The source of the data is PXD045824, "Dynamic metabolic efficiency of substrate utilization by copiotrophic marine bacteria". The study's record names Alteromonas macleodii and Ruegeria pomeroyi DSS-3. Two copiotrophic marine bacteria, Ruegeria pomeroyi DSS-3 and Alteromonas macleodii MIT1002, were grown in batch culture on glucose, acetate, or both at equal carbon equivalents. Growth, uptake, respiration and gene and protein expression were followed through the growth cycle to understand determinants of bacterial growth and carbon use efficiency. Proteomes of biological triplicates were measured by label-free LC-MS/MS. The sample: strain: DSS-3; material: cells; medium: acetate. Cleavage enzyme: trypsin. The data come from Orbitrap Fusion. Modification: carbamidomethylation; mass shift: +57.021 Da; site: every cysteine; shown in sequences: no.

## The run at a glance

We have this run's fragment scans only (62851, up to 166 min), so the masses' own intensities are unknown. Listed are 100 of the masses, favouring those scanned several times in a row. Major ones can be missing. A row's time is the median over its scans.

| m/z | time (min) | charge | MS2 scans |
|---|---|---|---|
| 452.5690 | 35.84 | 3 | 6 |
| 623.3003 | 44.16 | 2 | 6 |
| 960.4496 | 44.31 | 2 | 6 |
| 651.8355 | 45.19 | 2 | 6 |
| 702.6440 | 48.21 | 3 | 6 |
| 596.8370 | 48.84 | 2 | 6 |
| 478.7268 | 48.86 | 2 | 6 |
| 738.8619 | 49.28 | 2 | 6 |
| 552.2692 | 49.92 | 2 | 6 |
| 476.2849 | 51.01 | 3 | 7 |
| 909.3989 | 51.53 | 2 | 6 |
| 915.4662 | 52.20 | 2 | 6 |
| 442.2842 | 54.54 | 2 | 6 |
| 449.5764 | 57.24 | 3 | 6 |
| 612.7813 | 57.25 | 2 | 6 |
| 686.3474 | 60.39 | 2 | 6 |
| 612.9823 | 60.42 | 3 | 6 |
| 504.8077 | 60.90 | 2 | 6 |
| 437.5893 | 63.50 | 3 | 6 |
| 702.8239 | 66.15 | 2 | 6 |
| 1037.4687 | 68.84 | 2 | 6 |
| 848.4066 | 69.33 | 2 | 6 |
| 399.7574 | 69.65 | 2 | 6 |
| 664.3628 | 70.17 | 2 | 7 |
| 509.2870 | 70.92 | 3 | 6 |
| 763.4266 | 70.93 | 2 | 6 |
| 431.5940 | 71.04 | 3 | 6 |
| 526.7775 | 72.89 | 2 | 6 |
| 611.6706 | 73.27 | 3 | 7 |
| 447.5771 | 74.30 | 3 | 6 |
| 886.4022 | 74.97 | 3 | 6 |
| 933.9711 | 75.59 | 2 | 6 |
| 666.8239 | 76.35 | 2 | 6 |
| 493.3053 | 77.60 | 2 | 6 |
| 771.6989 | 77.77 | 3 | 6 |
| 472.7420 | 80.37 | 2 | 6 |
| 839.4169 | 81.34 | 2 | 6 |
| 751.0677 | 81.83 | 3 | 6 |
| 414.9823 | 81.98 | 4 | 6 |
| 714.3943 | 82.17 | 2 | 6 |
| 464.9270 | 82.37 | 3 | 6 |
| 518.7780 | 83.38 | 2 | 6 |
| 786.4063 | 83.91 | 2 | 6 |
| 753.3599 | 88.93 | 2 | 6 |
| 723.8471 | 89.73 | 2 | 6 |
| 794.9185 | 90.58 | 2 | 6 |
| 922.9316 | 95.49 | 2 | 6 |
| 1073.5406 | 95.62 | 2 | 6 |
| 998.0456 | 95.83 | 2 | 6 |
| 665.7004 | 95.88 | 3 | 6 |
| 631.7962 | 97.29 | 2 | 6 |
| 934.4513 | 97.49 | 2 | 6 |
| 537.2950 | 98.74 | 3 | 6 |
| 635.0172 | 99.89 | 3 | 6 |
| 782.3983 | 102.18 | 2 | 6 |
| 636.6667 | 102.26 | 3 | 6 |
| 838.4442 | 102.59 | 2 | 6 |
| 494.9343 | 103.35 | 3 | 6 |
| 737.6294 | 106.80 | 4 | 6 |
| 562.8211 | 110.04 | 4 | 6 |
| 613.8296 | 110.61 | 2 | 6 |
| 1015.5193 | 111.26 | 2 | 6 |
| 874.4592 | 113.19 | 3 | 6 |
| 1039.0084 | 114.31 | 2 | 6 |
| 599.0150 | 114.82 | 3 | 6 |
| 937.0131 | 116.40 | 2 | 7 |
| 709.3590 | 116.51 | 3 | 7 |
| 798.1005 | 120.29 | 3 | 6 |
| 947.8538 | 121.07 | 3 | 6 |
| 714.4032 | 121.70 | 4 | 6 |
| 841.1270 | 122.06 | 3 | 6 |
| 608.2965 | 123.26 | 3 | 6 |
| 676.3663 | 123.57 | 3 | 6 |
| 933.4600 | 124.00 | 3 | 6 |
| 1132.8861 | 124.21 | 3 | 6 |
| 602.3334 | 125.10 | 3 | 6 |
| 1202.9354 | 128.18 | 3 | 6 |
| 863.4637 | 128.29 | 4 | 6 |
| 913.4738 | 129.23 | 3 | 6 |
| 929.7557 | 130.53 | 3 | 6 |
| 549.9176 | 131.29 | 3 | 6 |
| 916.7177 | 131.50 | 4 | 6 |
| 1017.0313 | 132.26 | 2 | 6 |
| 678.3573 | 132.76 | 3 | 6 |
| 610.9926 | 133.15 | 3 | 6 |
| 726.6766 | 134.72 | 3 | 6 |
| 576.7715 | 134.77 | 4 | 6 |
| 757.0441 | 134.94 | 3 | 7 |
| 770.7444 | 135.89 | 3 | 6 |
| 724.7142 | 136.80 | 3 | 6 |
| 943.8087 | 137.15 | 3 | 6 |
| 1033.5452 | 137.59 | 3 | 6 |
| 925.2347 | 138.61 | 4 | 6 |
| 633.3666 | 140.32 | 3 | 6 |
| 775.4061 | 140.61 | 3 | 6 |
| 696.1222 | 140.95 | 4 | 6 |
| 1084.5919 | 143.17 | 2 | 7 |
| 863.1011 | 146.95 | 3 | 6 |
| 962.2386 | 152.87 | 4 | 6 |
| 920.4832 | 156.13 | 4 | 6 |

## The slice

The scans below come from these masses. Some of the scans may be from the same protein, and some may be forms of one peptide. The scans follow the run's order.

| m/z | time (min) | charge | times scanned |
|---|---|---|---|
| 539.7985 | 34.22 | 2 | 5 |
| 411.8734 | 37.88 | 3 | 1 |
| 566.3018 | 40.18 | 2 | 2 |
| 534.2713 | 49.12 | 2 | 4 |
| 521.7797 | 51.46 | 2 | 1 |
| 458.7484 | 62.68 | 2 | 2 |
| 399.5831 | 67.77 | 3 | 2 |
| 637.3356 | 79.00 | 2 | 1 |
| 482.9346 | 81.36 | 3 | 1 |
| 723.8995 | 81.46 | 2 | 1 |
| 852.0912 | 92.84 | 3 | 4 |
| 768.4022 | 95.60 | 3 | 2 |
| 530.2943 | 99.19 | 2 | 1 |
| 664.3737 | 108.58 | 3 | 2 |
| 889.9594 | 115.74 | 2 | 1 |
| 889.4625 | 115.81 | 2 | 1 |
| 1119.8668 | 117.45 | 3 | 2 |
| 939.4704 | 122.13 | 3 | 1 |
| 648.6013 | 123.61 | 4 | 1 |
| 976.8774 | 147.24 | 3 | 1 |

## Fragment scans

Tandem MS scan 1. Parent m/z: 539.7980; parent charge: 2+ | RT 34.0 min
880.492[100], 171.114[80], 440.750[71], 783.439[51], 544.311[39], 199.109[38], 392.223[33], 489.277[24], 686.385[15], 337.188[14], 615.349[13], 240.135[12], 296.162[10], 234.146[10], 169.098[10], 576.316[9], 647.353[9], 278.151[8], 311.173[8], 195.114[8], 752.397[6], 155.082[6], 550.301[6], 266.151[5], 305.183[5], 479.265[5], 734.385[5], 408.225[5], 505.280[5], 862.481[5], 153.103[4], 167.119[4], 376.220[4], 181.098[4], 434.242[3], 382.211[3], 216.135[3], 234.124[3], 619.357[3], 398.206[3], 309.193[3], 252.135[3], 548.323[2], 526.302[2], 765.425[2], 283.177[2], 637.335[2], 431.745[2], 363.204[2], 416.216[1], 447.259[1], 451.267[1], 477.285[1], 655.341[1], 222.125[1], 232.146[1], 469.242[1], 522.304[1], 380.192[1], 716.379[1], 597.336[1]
First choice: TPPPAAPAAASK
Confidence: very high
From: Mechanosensitive ion channel family protein (SPO1922, Q5LS48)
Matched peaks: 167.119 internal PP-CO; 169.098 internal PA; 171.114 a2; 181.098 b2-H2O; 195.114 internal PP; 199.109 b2; 216.135 y2-H2O; 234.146 y2; 240.135 internal PAA; 266.151 internal PPA; 278.151 b3-H2O; 296.162 b3; 305.183 y3; 311.173 internal AAPA; 337.188 internal PPAA; 363.204 internal PPPA; 376.220 y4; 392.223 y9^2; 398.206 internal PAAAS; 408.225 internal PAAPA; 431.745 y10-H2O^2; 434.242 internal PPPAA; 440.750 y10^2; 447.259 y5; 479.265 internal PAAPAA; 489.277 y11^2; 505.280 internal PPAAPA; 526.302 y6-H2O; 544.311 y6; 597.336 y7-H2O; 615.349 y7; 686.385 y8; 765.425 y9-H2O; 783.439 y9; 862.481 y10-H2O; 880.492 y10

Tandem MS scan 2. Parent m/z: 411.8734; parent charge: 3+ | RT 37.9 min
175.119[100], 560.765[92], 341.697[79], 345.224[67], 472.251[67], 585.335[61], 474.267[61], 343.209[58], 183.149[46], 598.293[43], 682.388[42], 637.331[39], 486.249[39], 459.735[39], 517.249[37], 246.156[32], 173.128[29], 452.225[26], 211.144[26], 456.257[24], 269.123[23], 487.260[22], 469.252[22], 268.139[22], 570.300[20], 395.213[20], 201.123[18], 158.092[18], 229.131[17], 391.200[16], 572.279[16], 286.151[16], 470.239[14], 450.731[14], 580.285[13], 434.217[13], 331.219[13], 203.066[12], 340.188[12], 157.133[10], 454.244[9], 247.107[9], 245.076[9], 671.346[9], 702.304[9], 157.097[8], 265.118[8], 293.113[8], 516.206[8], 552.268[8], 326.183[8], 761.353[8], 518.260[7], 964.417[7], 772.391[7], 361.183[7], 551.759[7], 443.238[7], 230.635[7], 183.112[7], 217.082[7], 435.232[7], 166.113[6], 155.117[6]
First choice: LSDETVEERR
Confidence: very high
From: von Willebrand factor type A domain protein (SPO2221, Q5LRA8)
Matched peaks: 158.092 y1-NH3; 166.113 y2^2; 173.128 a2; 175.119 y1; 183.112 b2-H2O; 201.123 b2; 230.635 y3^2; 286.151 y4-H2O^2; 331.219 y2; 395.213 y6^2; 443.238 y3-NH3; 450.731 y7-H2O^2; 459.735 y7^2; 517.249 y8^2; 551.759 y9-H2O^2; 560.765 y9^2; 572.279 y4-NH3; 671.346 y5-NH3; 772.391 y6-NH3

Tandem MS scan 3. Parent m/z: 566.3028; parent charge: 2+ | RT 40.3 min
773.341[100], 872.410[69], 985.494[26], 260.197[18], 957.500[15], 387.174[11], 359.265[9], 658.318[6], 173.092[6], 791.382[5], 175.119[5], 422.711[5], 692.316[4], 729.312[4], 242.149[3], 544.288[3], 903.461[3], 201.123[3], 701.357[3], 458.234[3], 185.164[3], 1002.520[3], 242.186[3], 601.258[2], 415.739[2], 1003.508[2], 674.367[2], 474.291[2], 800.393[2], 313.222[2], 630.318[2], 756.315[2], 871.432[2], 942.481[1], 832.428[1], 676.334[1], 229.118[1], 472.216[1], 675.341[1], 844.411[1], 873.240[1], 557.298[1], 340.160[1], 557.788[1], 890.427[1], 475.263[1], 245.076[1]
First choice: TAERAEDVIK
Confidence: very high
From: Mechanosensitive ion channel family protein (SPO1922, Q5LS48)
Matched peaks: 173.092 b2; 242.186 y2-H2O; 245.076 internal ED; 260.197 y2; 359.265 y3; 387.174 b7^2; 415.739 y7^2; 458.234 b4; 472.216 internal RAED; 474.291 y4; 557.298 precursor-H2O^2; 557.788 precursor-NH3^2; 630.318 a6; 658.318 b6; 674.367 y6; 756.315 b7-NH3; 773.341 b7; 844.411 a8; 872.410 b8; 942.481 y8-NH3; 957.500 a9; 985.494 b9
Probably mixed in: AGLVVGCDGRK (2+, m/z 566.30): 242.149 b3; 475.263 y4; 692.316 y6; 791.382 y7

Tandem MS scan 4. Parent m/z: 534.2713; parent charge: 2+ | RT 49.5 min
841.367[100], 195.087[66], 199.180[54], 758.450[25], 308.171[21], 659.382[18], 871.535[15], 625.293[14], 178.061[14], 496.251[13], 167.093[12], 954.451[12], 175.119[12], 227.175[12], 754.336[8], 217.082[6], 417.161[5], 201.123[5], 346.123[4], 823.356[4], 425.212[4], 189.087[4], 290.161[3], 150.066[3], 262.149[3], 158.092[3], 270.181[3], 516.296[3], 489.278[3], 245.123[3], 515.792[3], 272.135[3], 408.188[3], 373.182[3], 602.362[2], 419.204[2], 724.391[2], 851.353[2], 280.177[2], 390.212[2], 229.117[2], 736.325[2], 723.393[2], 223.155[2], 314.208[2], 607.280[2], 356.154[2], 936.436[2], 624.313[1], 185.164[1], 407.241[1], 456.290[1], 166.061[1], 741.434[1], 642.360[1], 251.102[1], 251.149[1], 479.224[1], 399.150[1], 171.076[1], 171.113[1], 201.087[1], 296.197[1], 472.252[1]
First choice: IISEEAYSR
Confidence: very high
From: Mechanosensitive ion channel family protein (SPO1922, Q5LS48)
Matched peaks: 158.092 y1-NH3; 175.119 y1; 189.087 internal SE-CO; 199.180 a2; 201.087 internal EA; 201.123 internal IS; 217.082 internal SE; 227.175 b2; 245.123 y2-NH3; 251.102 internal YS; 262.149 y2; 296.197 b3-H2O; 314.208 b3; 346.123 internal SEE; 408.188 y3-NH3; 417.161 internal SEEA; 425.212 y3; 479.224 y4-NH3; 496.251 y4; 607.280 y5-H2O; 625.293 y5; 736.325 y6-H2O; 754.336 y6; 823.356 y7-H2O; 841.367 y7; 936.436 y8-H2O; 954.451 y8
Probably mixed in: GHIVGIVTNR (2+, m/z 533.31): 195.087 b2; 308.171 b3; 390.212 y3; 407.241 b4; 489.278 y4; 602.362 y5; 659.382 y6; 758.450 y7; 871.535 y8

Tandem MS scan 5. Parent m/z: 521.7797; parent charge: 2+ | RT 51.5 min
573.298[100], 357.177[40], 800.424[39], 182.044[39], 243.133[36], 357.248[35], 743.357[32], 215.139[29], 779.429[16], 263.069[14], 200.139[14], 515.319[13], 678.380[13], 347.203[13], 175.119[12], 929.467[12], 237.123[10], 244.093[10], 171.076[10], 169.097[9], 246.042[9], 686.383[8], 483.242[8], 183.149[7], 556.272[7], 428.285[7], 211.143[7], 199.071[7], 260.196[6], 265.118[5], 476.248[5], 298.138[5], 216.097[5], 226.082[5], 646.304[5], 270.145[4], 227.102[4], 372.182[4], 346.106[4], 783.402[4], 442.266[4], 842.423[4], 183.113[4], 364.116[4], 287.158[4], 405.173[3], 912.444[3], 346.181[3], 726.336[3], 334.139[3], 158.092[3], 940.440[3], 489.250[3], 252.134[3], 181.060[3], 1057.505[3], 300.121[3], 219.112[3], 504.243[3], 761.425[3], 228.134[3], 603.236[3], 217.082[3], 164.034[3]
First choice: IENIPEATR
Confidence: moderate
Could also be: LENIPEATR [very low]
Mass alone cannot separate the I and L versions.
From: Mechanosensitive ion channel family protein (SPO1922, Q5LS48)
Matched peaks (best match): 158.092 y1-NH3; 175.119 y1; 183.149 internal IP-CO; 200.139 internal NI-CO; 211.143 internal IP; 215.139 a2; 216.097 internal EN-CO; 226.082 internal EN-H2O; 227.102 internal PE; 228.134 internal NI; 243.133 b2; 244.093 internal EN; 298.138 internal PEA; 347.203 y3; 357.177 b3; 476.248 y4; 556.272 y5-NH3; 573.298 y5; 686.383 y6; 783.402 y7-NH3; 800.424 y7; 912.444 y8-NH3; 929.467 y8
Probably mixed in: DM[Oxidation]TYSAPLK (2+, m/z 521.25): 260.196 y2; 263.069 b2; 357.248 y3; 364.116 b3; 428.285 y4; 515.319 y5; 678.380 y6; 779.429 y7

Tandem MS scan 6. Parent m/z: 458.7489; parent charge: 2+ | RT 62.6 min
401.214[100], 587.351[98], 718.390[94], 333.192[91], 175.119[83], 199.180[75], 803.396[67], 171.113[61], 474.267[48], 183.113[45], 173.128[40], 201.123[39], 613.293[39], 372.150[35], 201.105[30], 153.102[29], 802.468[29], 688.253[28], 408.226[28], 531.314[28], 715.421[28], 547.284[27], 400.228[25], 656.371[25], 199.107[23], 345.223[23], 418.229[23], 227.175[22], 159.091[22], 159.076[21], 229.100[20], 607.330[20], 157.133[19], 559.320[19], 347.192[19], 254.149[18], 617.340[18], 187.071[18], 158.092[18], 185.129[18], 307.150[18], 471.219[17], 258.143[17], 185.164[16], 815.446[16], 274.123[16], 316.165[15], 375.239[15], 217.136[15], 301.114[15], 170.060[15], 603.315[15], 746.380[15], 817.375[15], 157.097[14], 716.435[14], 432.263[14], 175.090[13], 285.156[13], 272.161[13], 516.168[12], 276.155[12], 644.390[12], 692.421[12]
First choice: TPMLEAVR
Confidence: very high
From: von Willebrand factor type A domain protein (SPO2221, Q5LRA8)
Matched peaks: 158.092 y1-NH3; 171.113 a2; 175.119 y1; 199.107 b2; 345.223 y3; 408.226 y7^2; 474.267 y4; 587.351 y5; 718.390 y6; 815.446 y7
Probably mixed in: LSAILAAEK (2+, m/z 458.28): 201.123 b2; 272.161 b3; 276.155 y2; 347.192 y3; 418.229 y4; 531.314 y5; 802.468 y8

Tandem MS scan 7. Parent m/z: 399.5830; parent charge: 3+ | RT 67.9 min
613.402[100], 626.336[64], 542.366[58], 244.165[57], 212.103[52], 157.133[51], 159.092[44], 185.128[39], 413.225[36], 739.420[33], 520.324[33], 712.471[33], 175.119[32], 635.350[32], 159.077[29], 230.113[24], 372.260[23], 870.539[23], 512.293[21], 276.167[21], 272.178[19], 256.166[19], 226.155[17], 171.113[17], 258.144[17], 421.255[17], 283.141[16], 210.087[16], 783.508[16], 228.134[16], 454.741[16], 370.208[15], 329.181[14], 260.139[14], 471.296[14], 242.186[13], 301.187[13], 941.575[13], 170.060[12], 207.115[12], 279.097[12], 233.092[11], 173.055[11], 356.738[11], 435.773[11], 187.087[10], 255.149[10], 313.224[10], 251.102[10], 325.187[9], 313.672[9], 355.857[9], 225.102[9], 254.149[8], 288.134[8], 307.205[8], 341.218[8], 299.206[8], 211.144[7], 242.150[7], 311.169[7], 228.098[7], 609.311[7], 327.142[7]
First choice: AAIASAVAGLKPK
Confidence: very high
From: von Willebrand factor type A domain protein (SPO2221, Q5LRA8)
Matched peaks: 212.103 internal ASA-H2O; 226.155 y2-H2O; 228.134 internal VAG; 230.113 internal ASA; 242.150 internal AVA; 244.165 y2; 256.166 b3; 258.144 internal SAV; 299.206 internal GLK; 307.205 y6^2; 329.181 internal ASAV; 341.218 internal VAGL; 356.738 y7^2; 372.260 y3; 435.773 y9^2; 471.296 y10^2; 542.366 y5; 613.402 y6; 712.471 y7; 783.508 y8; 870.539 y9; 941.575 y10

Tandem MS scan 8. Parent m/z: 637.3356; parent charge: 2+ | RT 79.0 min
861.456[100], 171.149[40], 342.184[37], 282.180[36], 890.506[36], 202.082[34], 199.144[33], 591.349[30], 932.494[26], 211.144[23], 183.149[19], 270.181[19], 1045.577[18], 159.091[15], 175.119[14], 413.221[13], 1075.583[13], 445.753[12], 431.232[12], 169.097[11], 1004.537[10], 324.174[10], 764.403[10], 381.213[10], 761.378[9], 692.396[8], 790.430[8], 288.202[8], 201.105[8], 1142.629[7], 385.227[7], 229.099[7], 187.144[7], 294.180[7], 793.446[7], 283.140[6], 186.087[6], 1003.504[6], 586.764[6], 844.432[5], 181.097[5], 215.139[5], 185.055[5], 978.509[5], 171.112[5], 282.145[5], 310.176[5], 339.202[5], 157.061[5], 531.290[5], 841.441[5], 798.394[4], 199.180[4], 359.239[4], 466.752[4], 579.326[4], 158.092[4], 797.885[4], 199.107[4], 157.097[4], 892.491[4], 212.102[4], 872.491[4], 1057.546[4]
First choice: MPLAPGQYQLR
Confidence: high
From: von Willebrand factor type A domain protein (SPO2221, Q5LRA8)
Matched peaks: 158.092 y1-NH3; 175.119 y1; 201.105 a2; 229.099 b2; 282.180 internal PLA; 283.140 internal PGQ; 288.202 y2; 324.174 b3-H2O; 339.202 internal LAPG; 342.184 b3; 385.227 a4; 413.221 b4; 431.232 y7^2; 466.752 y8^2; 579.326 y4; 764.403 y6; 844.432 y7-NH3; 861.456 y7; 932.494 y8; 1045.577 y9; 1142.629 y10
Probably mixed in: VVANPTTPLSFK (2+, m/z 637.36): 199.144 b2; 270.181 b3; 294.180 y2; 381.213 y3; 591.349 y5; 692.396 y6; 793.446 y7; 1004.537 y9; 1075.583 y10

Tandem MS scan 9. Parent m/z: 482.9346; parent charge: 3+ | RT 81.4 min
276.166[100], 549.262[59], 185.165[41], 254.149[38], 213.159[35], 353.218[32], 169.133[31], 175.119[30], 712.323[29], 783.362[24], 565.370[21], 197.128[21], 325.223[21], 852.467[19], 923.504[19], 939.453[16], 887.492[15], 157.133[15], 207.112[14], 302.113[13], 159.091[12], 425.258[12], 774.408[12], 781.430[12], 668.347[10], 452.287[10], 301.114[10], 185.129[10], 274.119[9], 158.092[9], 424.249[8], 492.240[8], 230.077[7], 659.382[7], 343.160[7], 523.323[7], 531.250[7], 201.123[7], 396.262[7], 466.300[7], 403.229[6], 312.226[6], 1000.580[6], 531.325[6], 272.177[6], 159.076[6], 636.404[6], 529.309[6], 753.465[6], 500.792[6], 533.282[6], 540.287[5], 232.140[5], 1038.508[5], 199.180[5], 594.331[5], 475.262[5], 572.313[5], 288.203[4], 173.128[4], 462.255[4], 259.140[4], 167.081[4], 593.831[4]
First choice: VIVPVGVAYGTDTR
Confidence: very high
From: Mechanosensitive ion channel family protein (SPO1922, Q5LS48)
Matched peaks: 158.092 y1-NH3; 159.076 internal GT; 169.133 internal VP-CO; 175.119 y1; 185.165 a2; 197.128 internal VP; 213.159 b2; 254.149 internal PVG; 259.140 y2-NH3; 276.166 y2; 312.226 b3; 353.218 internal VPVG; 492.240 y4; 531.250 y5-H2O; 549.262 y5; 565.370 b6; 712.323 y6; 783.362 y7; 939.453 y9
Probably mixed in: IANDLAALQDHIR (3+, m/z 483.93): 185.129 b2; 288.203 y2; 425.258 y3; 540.287 y4; 668.347 y5; 781.430 y6; 852.467 y7; 923.504 y8

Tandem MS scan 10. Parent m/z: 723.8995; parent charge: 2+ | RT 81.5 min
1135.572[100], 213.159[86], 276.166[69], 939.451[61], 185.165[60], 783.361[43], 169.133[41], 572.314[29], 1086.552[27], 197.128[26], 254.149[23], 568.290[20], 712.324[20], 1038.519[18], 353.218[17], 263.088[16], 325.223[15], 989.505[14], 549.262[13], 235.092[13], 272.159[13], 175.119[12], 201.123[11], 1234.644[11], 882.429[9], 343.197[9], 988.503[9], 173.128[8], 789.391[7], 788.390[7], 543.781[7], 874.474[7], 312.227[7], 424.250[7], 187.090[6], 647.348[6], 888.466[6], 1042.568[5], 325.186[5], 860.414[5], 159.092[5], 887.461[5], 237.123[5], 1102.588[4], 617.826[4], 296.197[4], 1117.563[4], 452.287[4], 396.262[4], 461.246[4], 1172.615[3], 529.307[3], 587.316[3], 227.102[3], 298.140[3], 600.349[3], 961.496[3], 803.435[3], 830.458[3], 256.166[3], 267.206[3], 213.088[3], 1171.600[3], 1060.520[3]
Same neutral mass as scan 9, at another charge and at about the same time. Recurring here: scan 9's b2, b3, y1, y2, y5, y6, y7 and y9.
First choice: VIVPVGVAYGTDTR
Confidence: very high
From: Mechanosensitive ion channel family protein (SPO1922, Q5LS48)
Matched peaks: 169.133 internal VP-CO; 175.119 y1; 185.165 a2; 197.128 internal VP; 213.159 b2; 254.149 internal PVG; 256.166 internal VGV; 276.166 y2; 296.197 internal VPV; 312.227 b3; 353.218 internal VPVG; 549.262 y5; 568.290 y11^2; 587.316 internal PVGVAY; 617.826 y12^2; 712.324 y6; 783.361 y7; 882.429 y8; 939.451 y9; 1038.519 y10; 1117.563 y11-H2O; 1135.572 y11; 1234.644 y12
Probably mixed in: SLAALTVTDPASAAR (2+, m/z 722.39): 201.123 b2; 272.159 b3; 343.197 b4; 572.314 y6; 788.390 y8; 887.461 y9; 988.503 y10

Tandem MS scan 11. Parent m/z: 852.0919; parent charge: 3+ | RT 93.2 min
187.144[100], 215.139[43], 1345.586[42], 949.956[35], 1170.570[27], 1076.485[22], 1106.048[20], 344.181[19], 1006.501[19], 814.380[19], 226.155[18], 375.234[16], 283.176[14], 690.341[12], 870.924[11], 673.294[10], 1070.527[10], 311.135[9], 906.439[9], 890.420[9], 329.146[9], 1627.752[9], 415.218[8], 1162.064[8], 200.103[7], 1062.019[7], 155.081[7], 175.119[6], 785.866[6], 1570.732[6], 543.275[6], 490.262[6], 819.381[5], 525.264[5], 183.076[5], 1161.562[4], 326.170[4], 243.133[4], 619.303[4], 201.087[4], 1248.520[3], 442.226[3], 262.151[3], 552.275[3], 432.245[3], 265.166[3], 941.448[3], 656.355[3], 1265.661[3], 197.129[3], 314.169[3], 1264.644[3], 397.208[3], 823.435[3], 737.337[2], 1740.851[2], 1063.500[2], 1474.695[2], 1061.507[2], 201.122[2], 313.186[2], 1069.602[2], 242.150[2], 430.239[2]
First choice: TLEAQISALGPKPGDGEAEAEDISR
Confidence: very high
From: Mechanosensitive ion channel family protein (SPO1922, Q5LS48)
Matched peaks: 155.081 internal GP; 175.119 y1; 183.076 internal EA-H2O; 187.144 a2; 197.129 b2-H2O; 200.103 internal AQ; 201.087 internal EA; 201.122 internal IS; 215.139 b2; 226.155 internal PK; 242.150 internal QI; 243.133 internal LE; 262.151 y2; 283.176 internal GPK; 311.135 internal EAQ-H2O; 313.186 internal AQI; 314.169 internal LEA; 326.170 b3-H2O; 329.146 internal EAQ; 344.181 b3; 375.234 y3; 397.208 b4-H2O; 415.218 b4; 442.226 internal LEAQ; 490.262 y4; 525.264 b5-H2O; 543.275 b5; 552.275 internal PKPGDG; 619.303 y5; 656.355 b6; 673.294 y13^2; 690.341 y6; 737.337 y14^2; 785.866 y15^2; 814.380 y16^2; 819.381 y7; 870.924 y17^2; 890.420 y8; 906.439 y18^2; 941.448 y19-NH3^2; 949.956 y19^2; 1006.501 y20^2; 1062.019 y21-NH3^2; 1070.527 y21^2; 1076.485 y10; 1106.048 y22^2; 1161.562 y23-H2O^2; 1162.064 y23-NH3^2; 1170.570 y23^2; 1345.586 y13; 1570.732 y15; 1627.752 y16; 1740.851 y17

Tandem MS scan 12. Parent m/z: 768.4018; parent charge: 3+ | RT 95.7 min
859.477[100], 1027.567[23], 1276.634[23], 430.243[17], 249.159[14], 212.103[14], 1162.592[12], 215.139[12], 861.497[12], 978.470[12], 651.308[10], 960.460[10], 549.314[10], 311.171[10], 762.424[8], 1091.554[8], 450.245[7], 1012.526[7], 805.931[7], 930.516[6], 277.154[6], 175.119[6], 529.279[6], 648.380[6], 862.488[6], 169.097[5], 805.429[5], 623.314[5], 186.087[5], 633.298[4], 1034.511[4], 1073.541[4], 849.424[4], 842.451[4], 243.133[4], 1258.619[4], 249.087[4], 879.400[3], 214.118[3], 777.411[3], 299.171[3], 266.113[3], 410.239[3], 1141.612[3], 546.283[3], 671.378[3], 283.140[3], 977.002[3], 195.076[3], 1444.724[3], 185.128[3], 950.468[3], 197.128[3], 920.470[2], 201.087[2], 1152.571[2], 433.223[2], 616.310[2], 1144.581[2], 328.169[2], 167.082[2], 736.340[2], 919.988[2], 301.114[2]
First choice: EIAEAHPMVLANPAPNVVFQR
Confidence: very high
From: Mechanosensitive ion channel family protein (SPO1922, Q5LS48)
Matched peaks: 169.097 internal PA; 175.119 y1; 185.128 internal IA; 186.087 internal AN; 201.087 internal AE; 212.103 internal NP; 214.118 internal NV; 215.139 a2; 243.133 b2; 283.140 internal ANP; 299.171 internal LAN; 311.171 internal PNV; 328.169 internal PMV; 410.239 internal PNVV; 430.243 y7^2; 433.223 y3-NH3; 450.245 y3; 546.283 b10^2; 549.314 y4; 623.314 a6; 633.298 b6-H2O; 648.380 y5; 651.308 b6; 762.424 y6; 842.451 y7-NH3; 859.477 y7; 879.400 b8; 930.516 y8; 960.460 b9-H2O; 978.470 b9; 1027.567 y9; 1073.541 b10-H2O; 1091.554 b10; 1141.612 y10; 1144.581 b11-H2O; 1162.592 b11; 1258.619 b12-H2O; 1276.634 b12; 1444.724 b14

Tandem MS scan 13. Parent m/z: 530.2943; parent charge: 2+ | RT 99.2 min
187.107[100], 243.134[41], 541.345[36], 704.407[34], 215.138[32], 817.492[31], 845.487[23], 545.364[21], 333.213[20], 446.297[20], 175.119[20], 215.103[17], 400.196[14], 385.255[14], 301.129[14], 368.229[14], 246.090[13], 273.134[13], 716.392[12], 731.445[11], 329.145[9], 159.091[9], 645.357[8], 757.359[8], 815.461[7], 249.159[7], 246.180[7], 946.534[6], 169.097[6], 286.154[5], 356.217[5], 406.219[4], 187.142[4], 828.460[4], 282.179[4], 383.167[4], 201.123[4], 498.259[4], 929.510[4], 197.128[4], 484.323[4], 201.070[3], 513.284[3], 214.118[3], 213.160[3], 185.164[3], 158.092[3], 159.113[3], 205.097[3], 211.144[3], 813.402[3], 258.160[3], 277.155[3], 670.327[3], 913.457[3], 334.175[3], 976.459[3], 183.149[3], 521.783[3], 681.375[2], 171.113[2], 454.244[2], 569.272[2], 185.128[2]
First choice: DVNWVLSVK
Confidence: very high
From: Mechanosensitive ion channel family protein (SPO1922, Q5LS48)
Matched peaks: 159.091 W immonium; 185.164 internal VL-CO; 187.107 a2; 201.123 internal LS; 213.160 internal VL; 214.118 internal VN; 215.103 b2; 215.138 y4-NH3^2; 246.180 y2; 258.160 internal WV-CO; 273.134 internal NW-CO; 286.154 internal WV; 301.129 internal NW; 329.145 b3; 333.213 y3; 400.196 internal VNW; 446.297 y4; 513.284 internal NWVL; 521.783 precursor-NH3^2; 545.364 y5; 731.445 y6; 828.460 y7-NH3; 845.487 y7
Probably mixed in: LELYGVPIR (2+, m/z 530.31): 175.119 y1; 243.134 b2; 356.217 b3; 385.255 y3; 484.323 y4; 541.345 y5; 704.407 y6; 817.492 y7; 946.534 y8

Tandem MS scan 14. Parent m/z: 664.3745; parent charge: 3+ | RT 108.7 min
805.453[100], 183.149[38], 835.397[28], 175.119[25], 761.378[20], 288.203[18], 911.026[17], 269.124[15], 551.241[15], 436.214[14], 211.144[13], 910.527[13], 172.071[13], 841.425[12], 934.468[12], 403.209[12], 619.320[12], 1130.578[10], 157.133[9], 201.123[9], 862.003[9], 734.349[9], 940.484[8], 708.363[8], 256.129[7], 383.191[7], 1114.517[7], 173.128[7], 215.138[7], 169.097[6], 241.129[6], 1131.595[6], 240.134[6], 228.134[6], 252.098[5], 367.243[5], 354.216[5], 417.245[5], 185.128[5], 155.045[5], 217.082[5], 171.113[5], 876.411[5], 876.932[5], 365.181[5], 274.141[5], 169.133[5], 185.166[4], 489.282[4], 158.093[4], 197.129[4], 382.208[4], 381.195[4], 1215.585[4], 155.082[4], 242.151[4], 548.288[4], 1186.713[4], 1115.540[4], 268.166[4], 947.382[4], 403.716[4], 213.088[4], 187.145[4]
First choice: GNPLPLRLPVEPGAYEIR
Confidence: very high
From: von Willebrand factor type A domain protein (SPO2221, Q5LRA8)
Matched peaks: 155.045 b2-NH3; 155.082 internal PG; 158.093 y1-NH3; 169.133 internal PV-CO; 172.071 b2; 175.119 y1; 183.149 internal PL-CO; 197.129 internal PV; 211.144 internal PL; 241.129 a3; 252.098 b3-NH3; 269.124 b3; 288.203 y2; 354.216 a4; 365.181 b4-NH3; 367.243 internal PLR; 382.208 b4; 383.191 internal VEPG; 403.209 y7^2; 417.245 y3; 708.363 y6; 805.453 y14^2; 862.003 y15^2; 910.527 y16^2; 911.026 y16^2 13C; 934.468 y8; 1130.578 y10; 1186.713 b11
Probably mixed in: AISELGIYPAVDPLDSSSR (3+, m/z 664.01): 185.128 b2; 436.214 y4; 551.241 y5; 761.378 y7; 876.411 y8

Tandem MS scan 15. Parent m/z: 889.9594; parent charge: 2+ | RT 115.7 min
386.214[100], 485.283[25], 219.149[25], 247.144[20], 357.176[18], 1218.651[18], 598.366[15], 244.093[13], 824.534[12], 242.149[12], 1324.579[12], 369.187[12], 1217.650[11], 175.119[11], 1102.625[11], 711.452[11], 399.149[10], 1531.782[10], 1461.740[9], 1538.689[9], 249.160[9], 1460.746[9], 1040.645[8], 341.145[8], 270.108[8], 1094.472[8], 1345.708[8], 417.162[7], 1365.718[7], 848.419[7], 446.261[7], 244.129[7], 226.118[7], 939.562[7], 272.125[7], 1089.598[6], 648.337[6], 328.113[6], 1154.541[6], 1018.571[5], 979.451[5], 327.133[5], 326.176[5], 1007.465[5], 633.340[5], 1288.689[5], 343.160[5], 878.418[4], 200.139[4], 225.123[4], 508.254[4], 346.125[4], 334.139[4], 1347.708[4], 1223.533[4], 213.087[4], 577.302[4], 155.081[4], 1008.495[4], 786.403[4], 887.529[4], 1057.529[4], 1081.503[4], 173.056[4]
First choice: VFADGADYDLLLVPGGR picked at isotope +1
Confidence: very high
From: ThiJ/PfpI family protein (SPOA0286, Q5LKU3)
Matched peaks: 155.081 internal PG; 173.056 internal DG; 175.119 y1; 219.149 a2; 244.093 internal ADG; 247.144 b2; 334.139 internal FAD; 369.187 y4-NH3; 386.214 y4; 485.283 y5; 598.366 y6; 711.452 y7; 824.534 y8; 939.562 y9; 1102.625 y10; 1217.650 y11; 1218.651 y11 13C; 1288.689 y12; 1345.708 y13; 1460.746 y14; 1461.740 y14 13C; 1531.782 y15

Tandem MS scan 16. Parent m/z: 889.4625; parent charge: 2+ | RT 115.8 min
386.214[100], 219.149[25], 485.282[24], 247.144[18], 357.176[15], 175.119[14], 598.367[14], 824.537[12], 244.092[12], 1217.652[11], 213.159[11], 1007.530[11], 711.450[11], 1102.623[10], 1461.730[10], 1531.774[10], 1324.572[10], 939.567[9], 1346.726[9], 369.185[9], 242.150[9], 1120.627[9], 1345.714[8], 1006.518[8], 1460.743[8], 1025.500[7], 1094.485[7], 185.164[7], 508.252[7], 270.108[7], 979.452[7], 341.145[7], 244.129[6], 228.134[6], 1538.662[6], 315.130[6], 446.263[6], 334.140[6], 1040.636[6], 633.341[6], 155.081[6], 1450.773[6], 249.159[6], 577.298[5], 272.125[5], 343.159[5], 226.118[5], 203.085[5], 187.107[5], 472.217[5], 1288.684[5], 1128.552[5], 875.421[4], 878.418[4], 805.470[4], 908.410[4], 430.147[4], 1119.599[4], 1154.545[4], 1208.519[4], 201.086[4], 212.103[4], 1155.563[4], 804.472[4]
First choice: VFADGADYDLLLVPGGR
Confidence: very high
From: ThiJ/PfpI family protein (SPOA0286, Q5LKU3)
Matched peaks: 155.081 internal PG; 175.119 y1; 185.164 internal LV-CO; 212.103 internal PGG; 213.159 internal LV; 219.149 a2; 244.092 internal ADG; 247.144 b2; 315.130 internal ADGA; 334.140 internal FAD; 369.185 y4-NH3; 386.214 y4; 472.217 b5-H2O; 485.282 y5; 598.367 y6; 711.450 y7; 824.537 y8; 939.567 y9; 1102.623 y10; 1217.652 y11; 1288.684 y12; 1345.714 y13; 1346.726 y13 13C; 1460.743 y14; 1531.774 y15
Probably mixed in: IQDVTEDMAEAMGLEK (2+, m/z 890.41): 242.150 b2; 357.176 b3; 446.263 y4; 577.298 y5; 979.452 y9; 1094.485 y10; 1324.572 y12; 1538.662 y14

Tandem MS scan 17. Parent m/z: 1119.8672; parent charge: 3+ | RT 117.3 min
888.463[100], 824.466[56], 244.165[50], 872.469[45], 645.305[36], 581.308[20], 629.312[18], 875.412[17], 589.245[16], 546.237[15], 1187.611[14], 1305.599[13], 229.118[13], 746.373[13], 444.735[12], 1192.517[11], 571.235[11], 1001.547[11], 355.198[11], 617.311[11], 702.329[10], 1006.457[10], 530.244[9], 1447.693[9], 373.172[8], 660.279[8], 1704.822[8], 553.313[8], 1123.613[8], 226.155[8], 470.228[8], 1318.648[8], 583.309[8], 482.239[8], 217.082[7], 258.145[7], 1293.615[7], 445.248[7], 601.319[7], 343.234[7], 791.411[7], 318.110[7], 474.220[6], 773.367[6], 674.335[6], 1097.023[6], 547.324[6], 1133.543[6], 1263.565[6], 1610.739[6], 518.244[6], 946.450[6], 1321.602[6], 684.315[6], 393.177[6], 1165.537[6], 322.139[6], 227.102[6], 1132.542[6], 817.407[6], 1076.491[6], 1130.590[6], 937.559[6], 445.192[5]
First choice: no peptide assigned

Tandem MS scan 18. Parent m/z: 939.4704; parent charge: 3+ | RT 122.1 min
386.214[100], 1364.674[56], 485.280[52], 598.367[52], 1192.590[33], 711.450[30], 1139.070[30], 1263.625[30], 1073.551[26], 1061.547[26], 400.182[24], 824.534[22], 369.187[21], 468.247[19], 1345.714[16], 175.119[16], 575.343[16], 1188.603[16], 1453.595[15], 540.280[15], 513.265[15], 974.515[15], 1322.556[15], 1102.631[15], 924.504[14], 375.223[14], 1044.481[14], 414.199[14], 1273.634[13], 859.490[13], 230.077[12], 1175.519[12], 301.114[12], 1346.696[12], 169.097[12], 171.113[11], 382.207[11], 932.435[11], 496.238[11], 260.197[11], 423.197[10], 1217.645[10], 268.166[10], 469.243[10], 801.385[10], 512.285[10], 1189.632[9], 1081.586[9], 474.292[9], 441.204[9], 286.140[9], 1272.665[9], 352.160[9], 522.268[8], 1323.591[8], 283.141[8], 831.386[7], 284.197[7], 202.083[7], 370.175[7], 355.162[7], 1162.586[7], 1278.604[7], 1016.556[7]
Relative to scan 16, this peptide measures about 1038.48 Da heavier. The peaks in common include scan 16's y4, y5, y6, y7, y8, y10, y11 and y13.
First choice: ASGGPAVMPDRVFADGADYDLLLVPGGR
Confidence: very high
From: ThiJ/PfpI family protein (SPOA0286, Q5LKU3)
Matched peaks: 169.097 internal PA; 175.119 y1; 202.083 internal SGG; 268.166 internal PAV; 283.141 internal GGPA; 352.160 b5-H2O; 369.187 y4-NH3; 370.175 b5; 386.214 y4; 423.197 b6-H2O; 441.204 b6; 485.280 y5; 512.285 a7; 522.268 b7-H2O; 540.280 b7; 598.367 y6; 711.450 y7; 824.534 y8; 1044.481 b21-H2O^2; 1073.551 y20^2; 1102.631 y10; 1139.070 y21^2; 1188.603 y22^2; 1217.645 y11; 1263.625 y24-H2O^2; 1272.665 y24^2; 1345.714 y13; 1364.674 y27-NH3^2
Probably mixed in: VADNITAMSDGNLTVDLK (2+, m/z 938.97): 171.113 b2; 260.197 y2; 286.140 b3; 375.223 y3; 400.182 b4; 474.292 y4; 513.265 b5; 575.343 y5; 859.490 y8; 974.515 y9; 1061.547 y10; 1192.590 y11

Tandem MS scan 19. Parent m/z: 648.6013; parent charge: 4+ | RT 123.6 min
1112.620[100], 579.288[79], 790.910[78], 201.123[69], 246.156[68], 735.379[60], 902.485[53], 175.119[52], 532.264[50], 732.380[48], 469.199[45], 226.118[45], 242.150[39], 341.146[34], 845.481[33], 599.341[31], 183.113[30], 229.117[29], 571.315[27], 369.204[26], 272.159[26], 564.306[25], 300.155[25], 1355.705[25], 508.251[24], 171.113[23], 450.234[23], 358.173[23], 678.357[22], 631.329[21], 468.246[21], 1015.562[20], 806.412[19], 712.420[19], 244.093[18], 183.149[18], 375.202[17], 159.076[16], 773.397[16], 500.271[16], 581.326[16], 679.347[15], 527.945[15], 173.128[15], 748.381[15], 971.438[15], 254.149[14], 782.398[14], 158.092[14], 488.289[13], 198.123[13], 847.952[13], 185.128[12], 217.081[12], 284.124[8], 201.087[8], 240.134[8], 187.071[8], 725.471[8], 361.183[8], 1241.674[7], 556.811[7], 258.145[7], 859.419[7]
First choice: EVVTGLLADLPQDQPLGLTVYGHR
Confidence: very high
From: von Willebrand factor type A domain protein (SPO2221, Q5LRA8)
Matched peaks: 158.092 y1-NH3; 159.076 internal TG; 171.113 internal GL; 175.119 y1; 185.128 internal LA; 187.071 internal AD; 198.123 internal PQ-CO; 201.123 a2; 226.118 internal PQ; 229.117 b2; 240.134 internal VTG-H2O; 244.093 internal QD; 254.149 internal TGL-H2O; 258.145 internal VTG; 272.159 internal TGL; 300.155 internal LAD; 341.146 internal PQD; 358.173 y6-NH3^2; 369.204 y3; 468.246 b5-H2O; 532.264 y4; 556.811 y10^2; 581.326 b6-H2O; 599.341 b6; 631.329 y5; 678.357 y12^2; 712.420 b7; 732.380 y6; 782.398 y14-NH3^2; 790.910 y14^2; 902.485 y8; 1015.562 y9; 1112.620 y10; 1355.705 y12
Probably mixed in: LQFDMSAETDAGVAFDAR (3+, m/z 648.63): 242.150 b2; 246.156 y2; 361.183 y3; 508.251 y4; 579.288 y5; 735.379 y7; 806.412 y8

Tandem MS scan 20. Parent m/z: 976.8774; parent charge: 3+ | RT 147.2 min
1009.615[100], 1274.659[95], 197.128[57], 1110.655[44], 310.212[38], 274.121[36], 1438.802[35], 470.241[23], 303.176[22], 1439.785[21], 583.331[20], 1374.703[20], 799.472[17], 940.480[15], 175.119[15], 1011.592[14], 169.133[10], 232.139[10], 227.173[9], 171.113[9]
First choice: LCPVIPVLEVEQIEQATPLAQALIAGR
Confidence: high
From: 2-dehydro-3-deoxyphosphogluconate aldolase (eda-2, Q5LKQ1)
Matched peaks: 169.133 internal PV-CO; 175.119 y1; 197.128 internal PV; 227.173 internal LI; 232.139 y2; 274.121 b2; 303.176 y3; 310.212 internal PVI; 470.241 b4; 583.331 b5; 799.472 y8; 1009.615 y10; 1110.655 y11; 1438.802 y14

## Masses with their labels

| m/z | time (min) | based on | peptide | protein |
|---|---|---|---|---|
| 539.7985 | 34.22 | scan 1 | TPPPAAPAAASK | Mechanosensitive ion channel family protein (Q5LS48) |
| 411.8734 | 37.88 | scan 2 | LSDETVEERR | von Willebrand factor type A domain protein (Q5LRA8) |
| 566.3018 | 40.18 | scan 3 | TAERAEDVIK | Mechanosensitive ion channel family protein (Q5LS48) |
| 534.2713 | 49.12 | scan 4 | IISEEAYSR | Mechanosensitive ion channel family protein (Q5LS48) |
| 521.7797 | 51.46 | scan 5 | IENIPEATR (I or L uncertain) | Mechanosensitive ion channel family protein (Q5LS48) |
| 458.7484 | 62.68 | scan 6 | TPMLEAVR | von Willebrand factor type A domain protein (Q5LRA8) |
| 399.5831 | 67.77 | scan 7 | AAIASAVAGLKPK | von Willebrand factor type A domain protein (Q5LRA8) |
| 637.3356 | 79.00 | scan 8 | MPLAPGQYQLR | von Willebrand factor type A domain protein (Q5LRA8) |
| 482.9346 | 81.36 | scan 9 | VIVPVGVAYGTDTR | Mechanosensitive ion channel family protein (Q5LS48) |
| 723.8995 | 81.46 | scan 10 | VIVPVGVAYGTDTR | Mechanosensitive ion channel family protein (Q5LS48) |
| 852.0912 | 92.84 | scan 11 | TLEAQISALGPKPGDGEAEAEDISR | Mechanosensitive ion channel family protein (Q5LS48) |
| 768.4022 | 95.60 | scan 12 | EIAEAHPMVLANPAPNVVFQR | Mechanosensitive ion channel family protein (Q5LS48) |
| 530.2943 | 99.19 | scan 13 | DVNWVLSVK | Mechanosensitive ion channel family protein (Q5LS48) |
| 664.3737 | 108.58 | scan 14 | GNPLPLRLPVEPGAYEIR | von Willebrand factor type A domain protein (Q5LRA8) |
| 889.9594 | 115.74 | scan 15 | VFADGADYDLLLVPGGR picked at isotope +1 | ThiJ/PfpI family protein (Q5LKU3) |
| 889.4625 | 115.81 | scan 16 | VFADGADYDLLLVPGGR | ThiJ/PfpI family protein (Q5LKU3) |
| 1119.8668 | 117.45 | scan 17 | unlabelled | - |
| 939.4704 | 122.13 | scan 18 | ASGGPAVMPDRVFADGADYDLLLVPGGR | ThiJ/PfpI family protein (Q5LKU3) |
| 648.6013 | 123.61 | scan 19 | EVVTGLLADLPQDQPLGLTVYGHR | von Willebrand factor type A domain protein (Q5LRA8) |
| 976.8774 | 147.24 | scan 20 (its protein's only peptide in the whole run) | LCPVIPVLEVEQIEQATPLAQALIAGR | eda-2 (rests on one peptide) |

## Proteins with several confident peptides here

- Scans 1, 3, 4, 5, 9, 10, 11, 12 and 13: 8 peptides of Mechanosensitive ion channel family protein (SPO1922, Q5LS48). These scans cover residues 47-56, 92-116, 133-141, 348-356, 680-693, 701-721, 737-745 and 782-793 of its 810 residues.
- Scans 2, 6, 7, 8, 14 and 19: 6 peptides of von Willebrand factor type A domain protein (SPO2221, Q5LRA8). These scans cover residues 50-73, 93-105, 108-115, 271-280, 351-368 and 448-458 of its 565 residues.
- Scans 15, 16 and 18: 2 peptides of ThiJ/PfpI family protein (SPOA0286, Q5LKU3). These scans cover residues 45-72 of its 201 residues.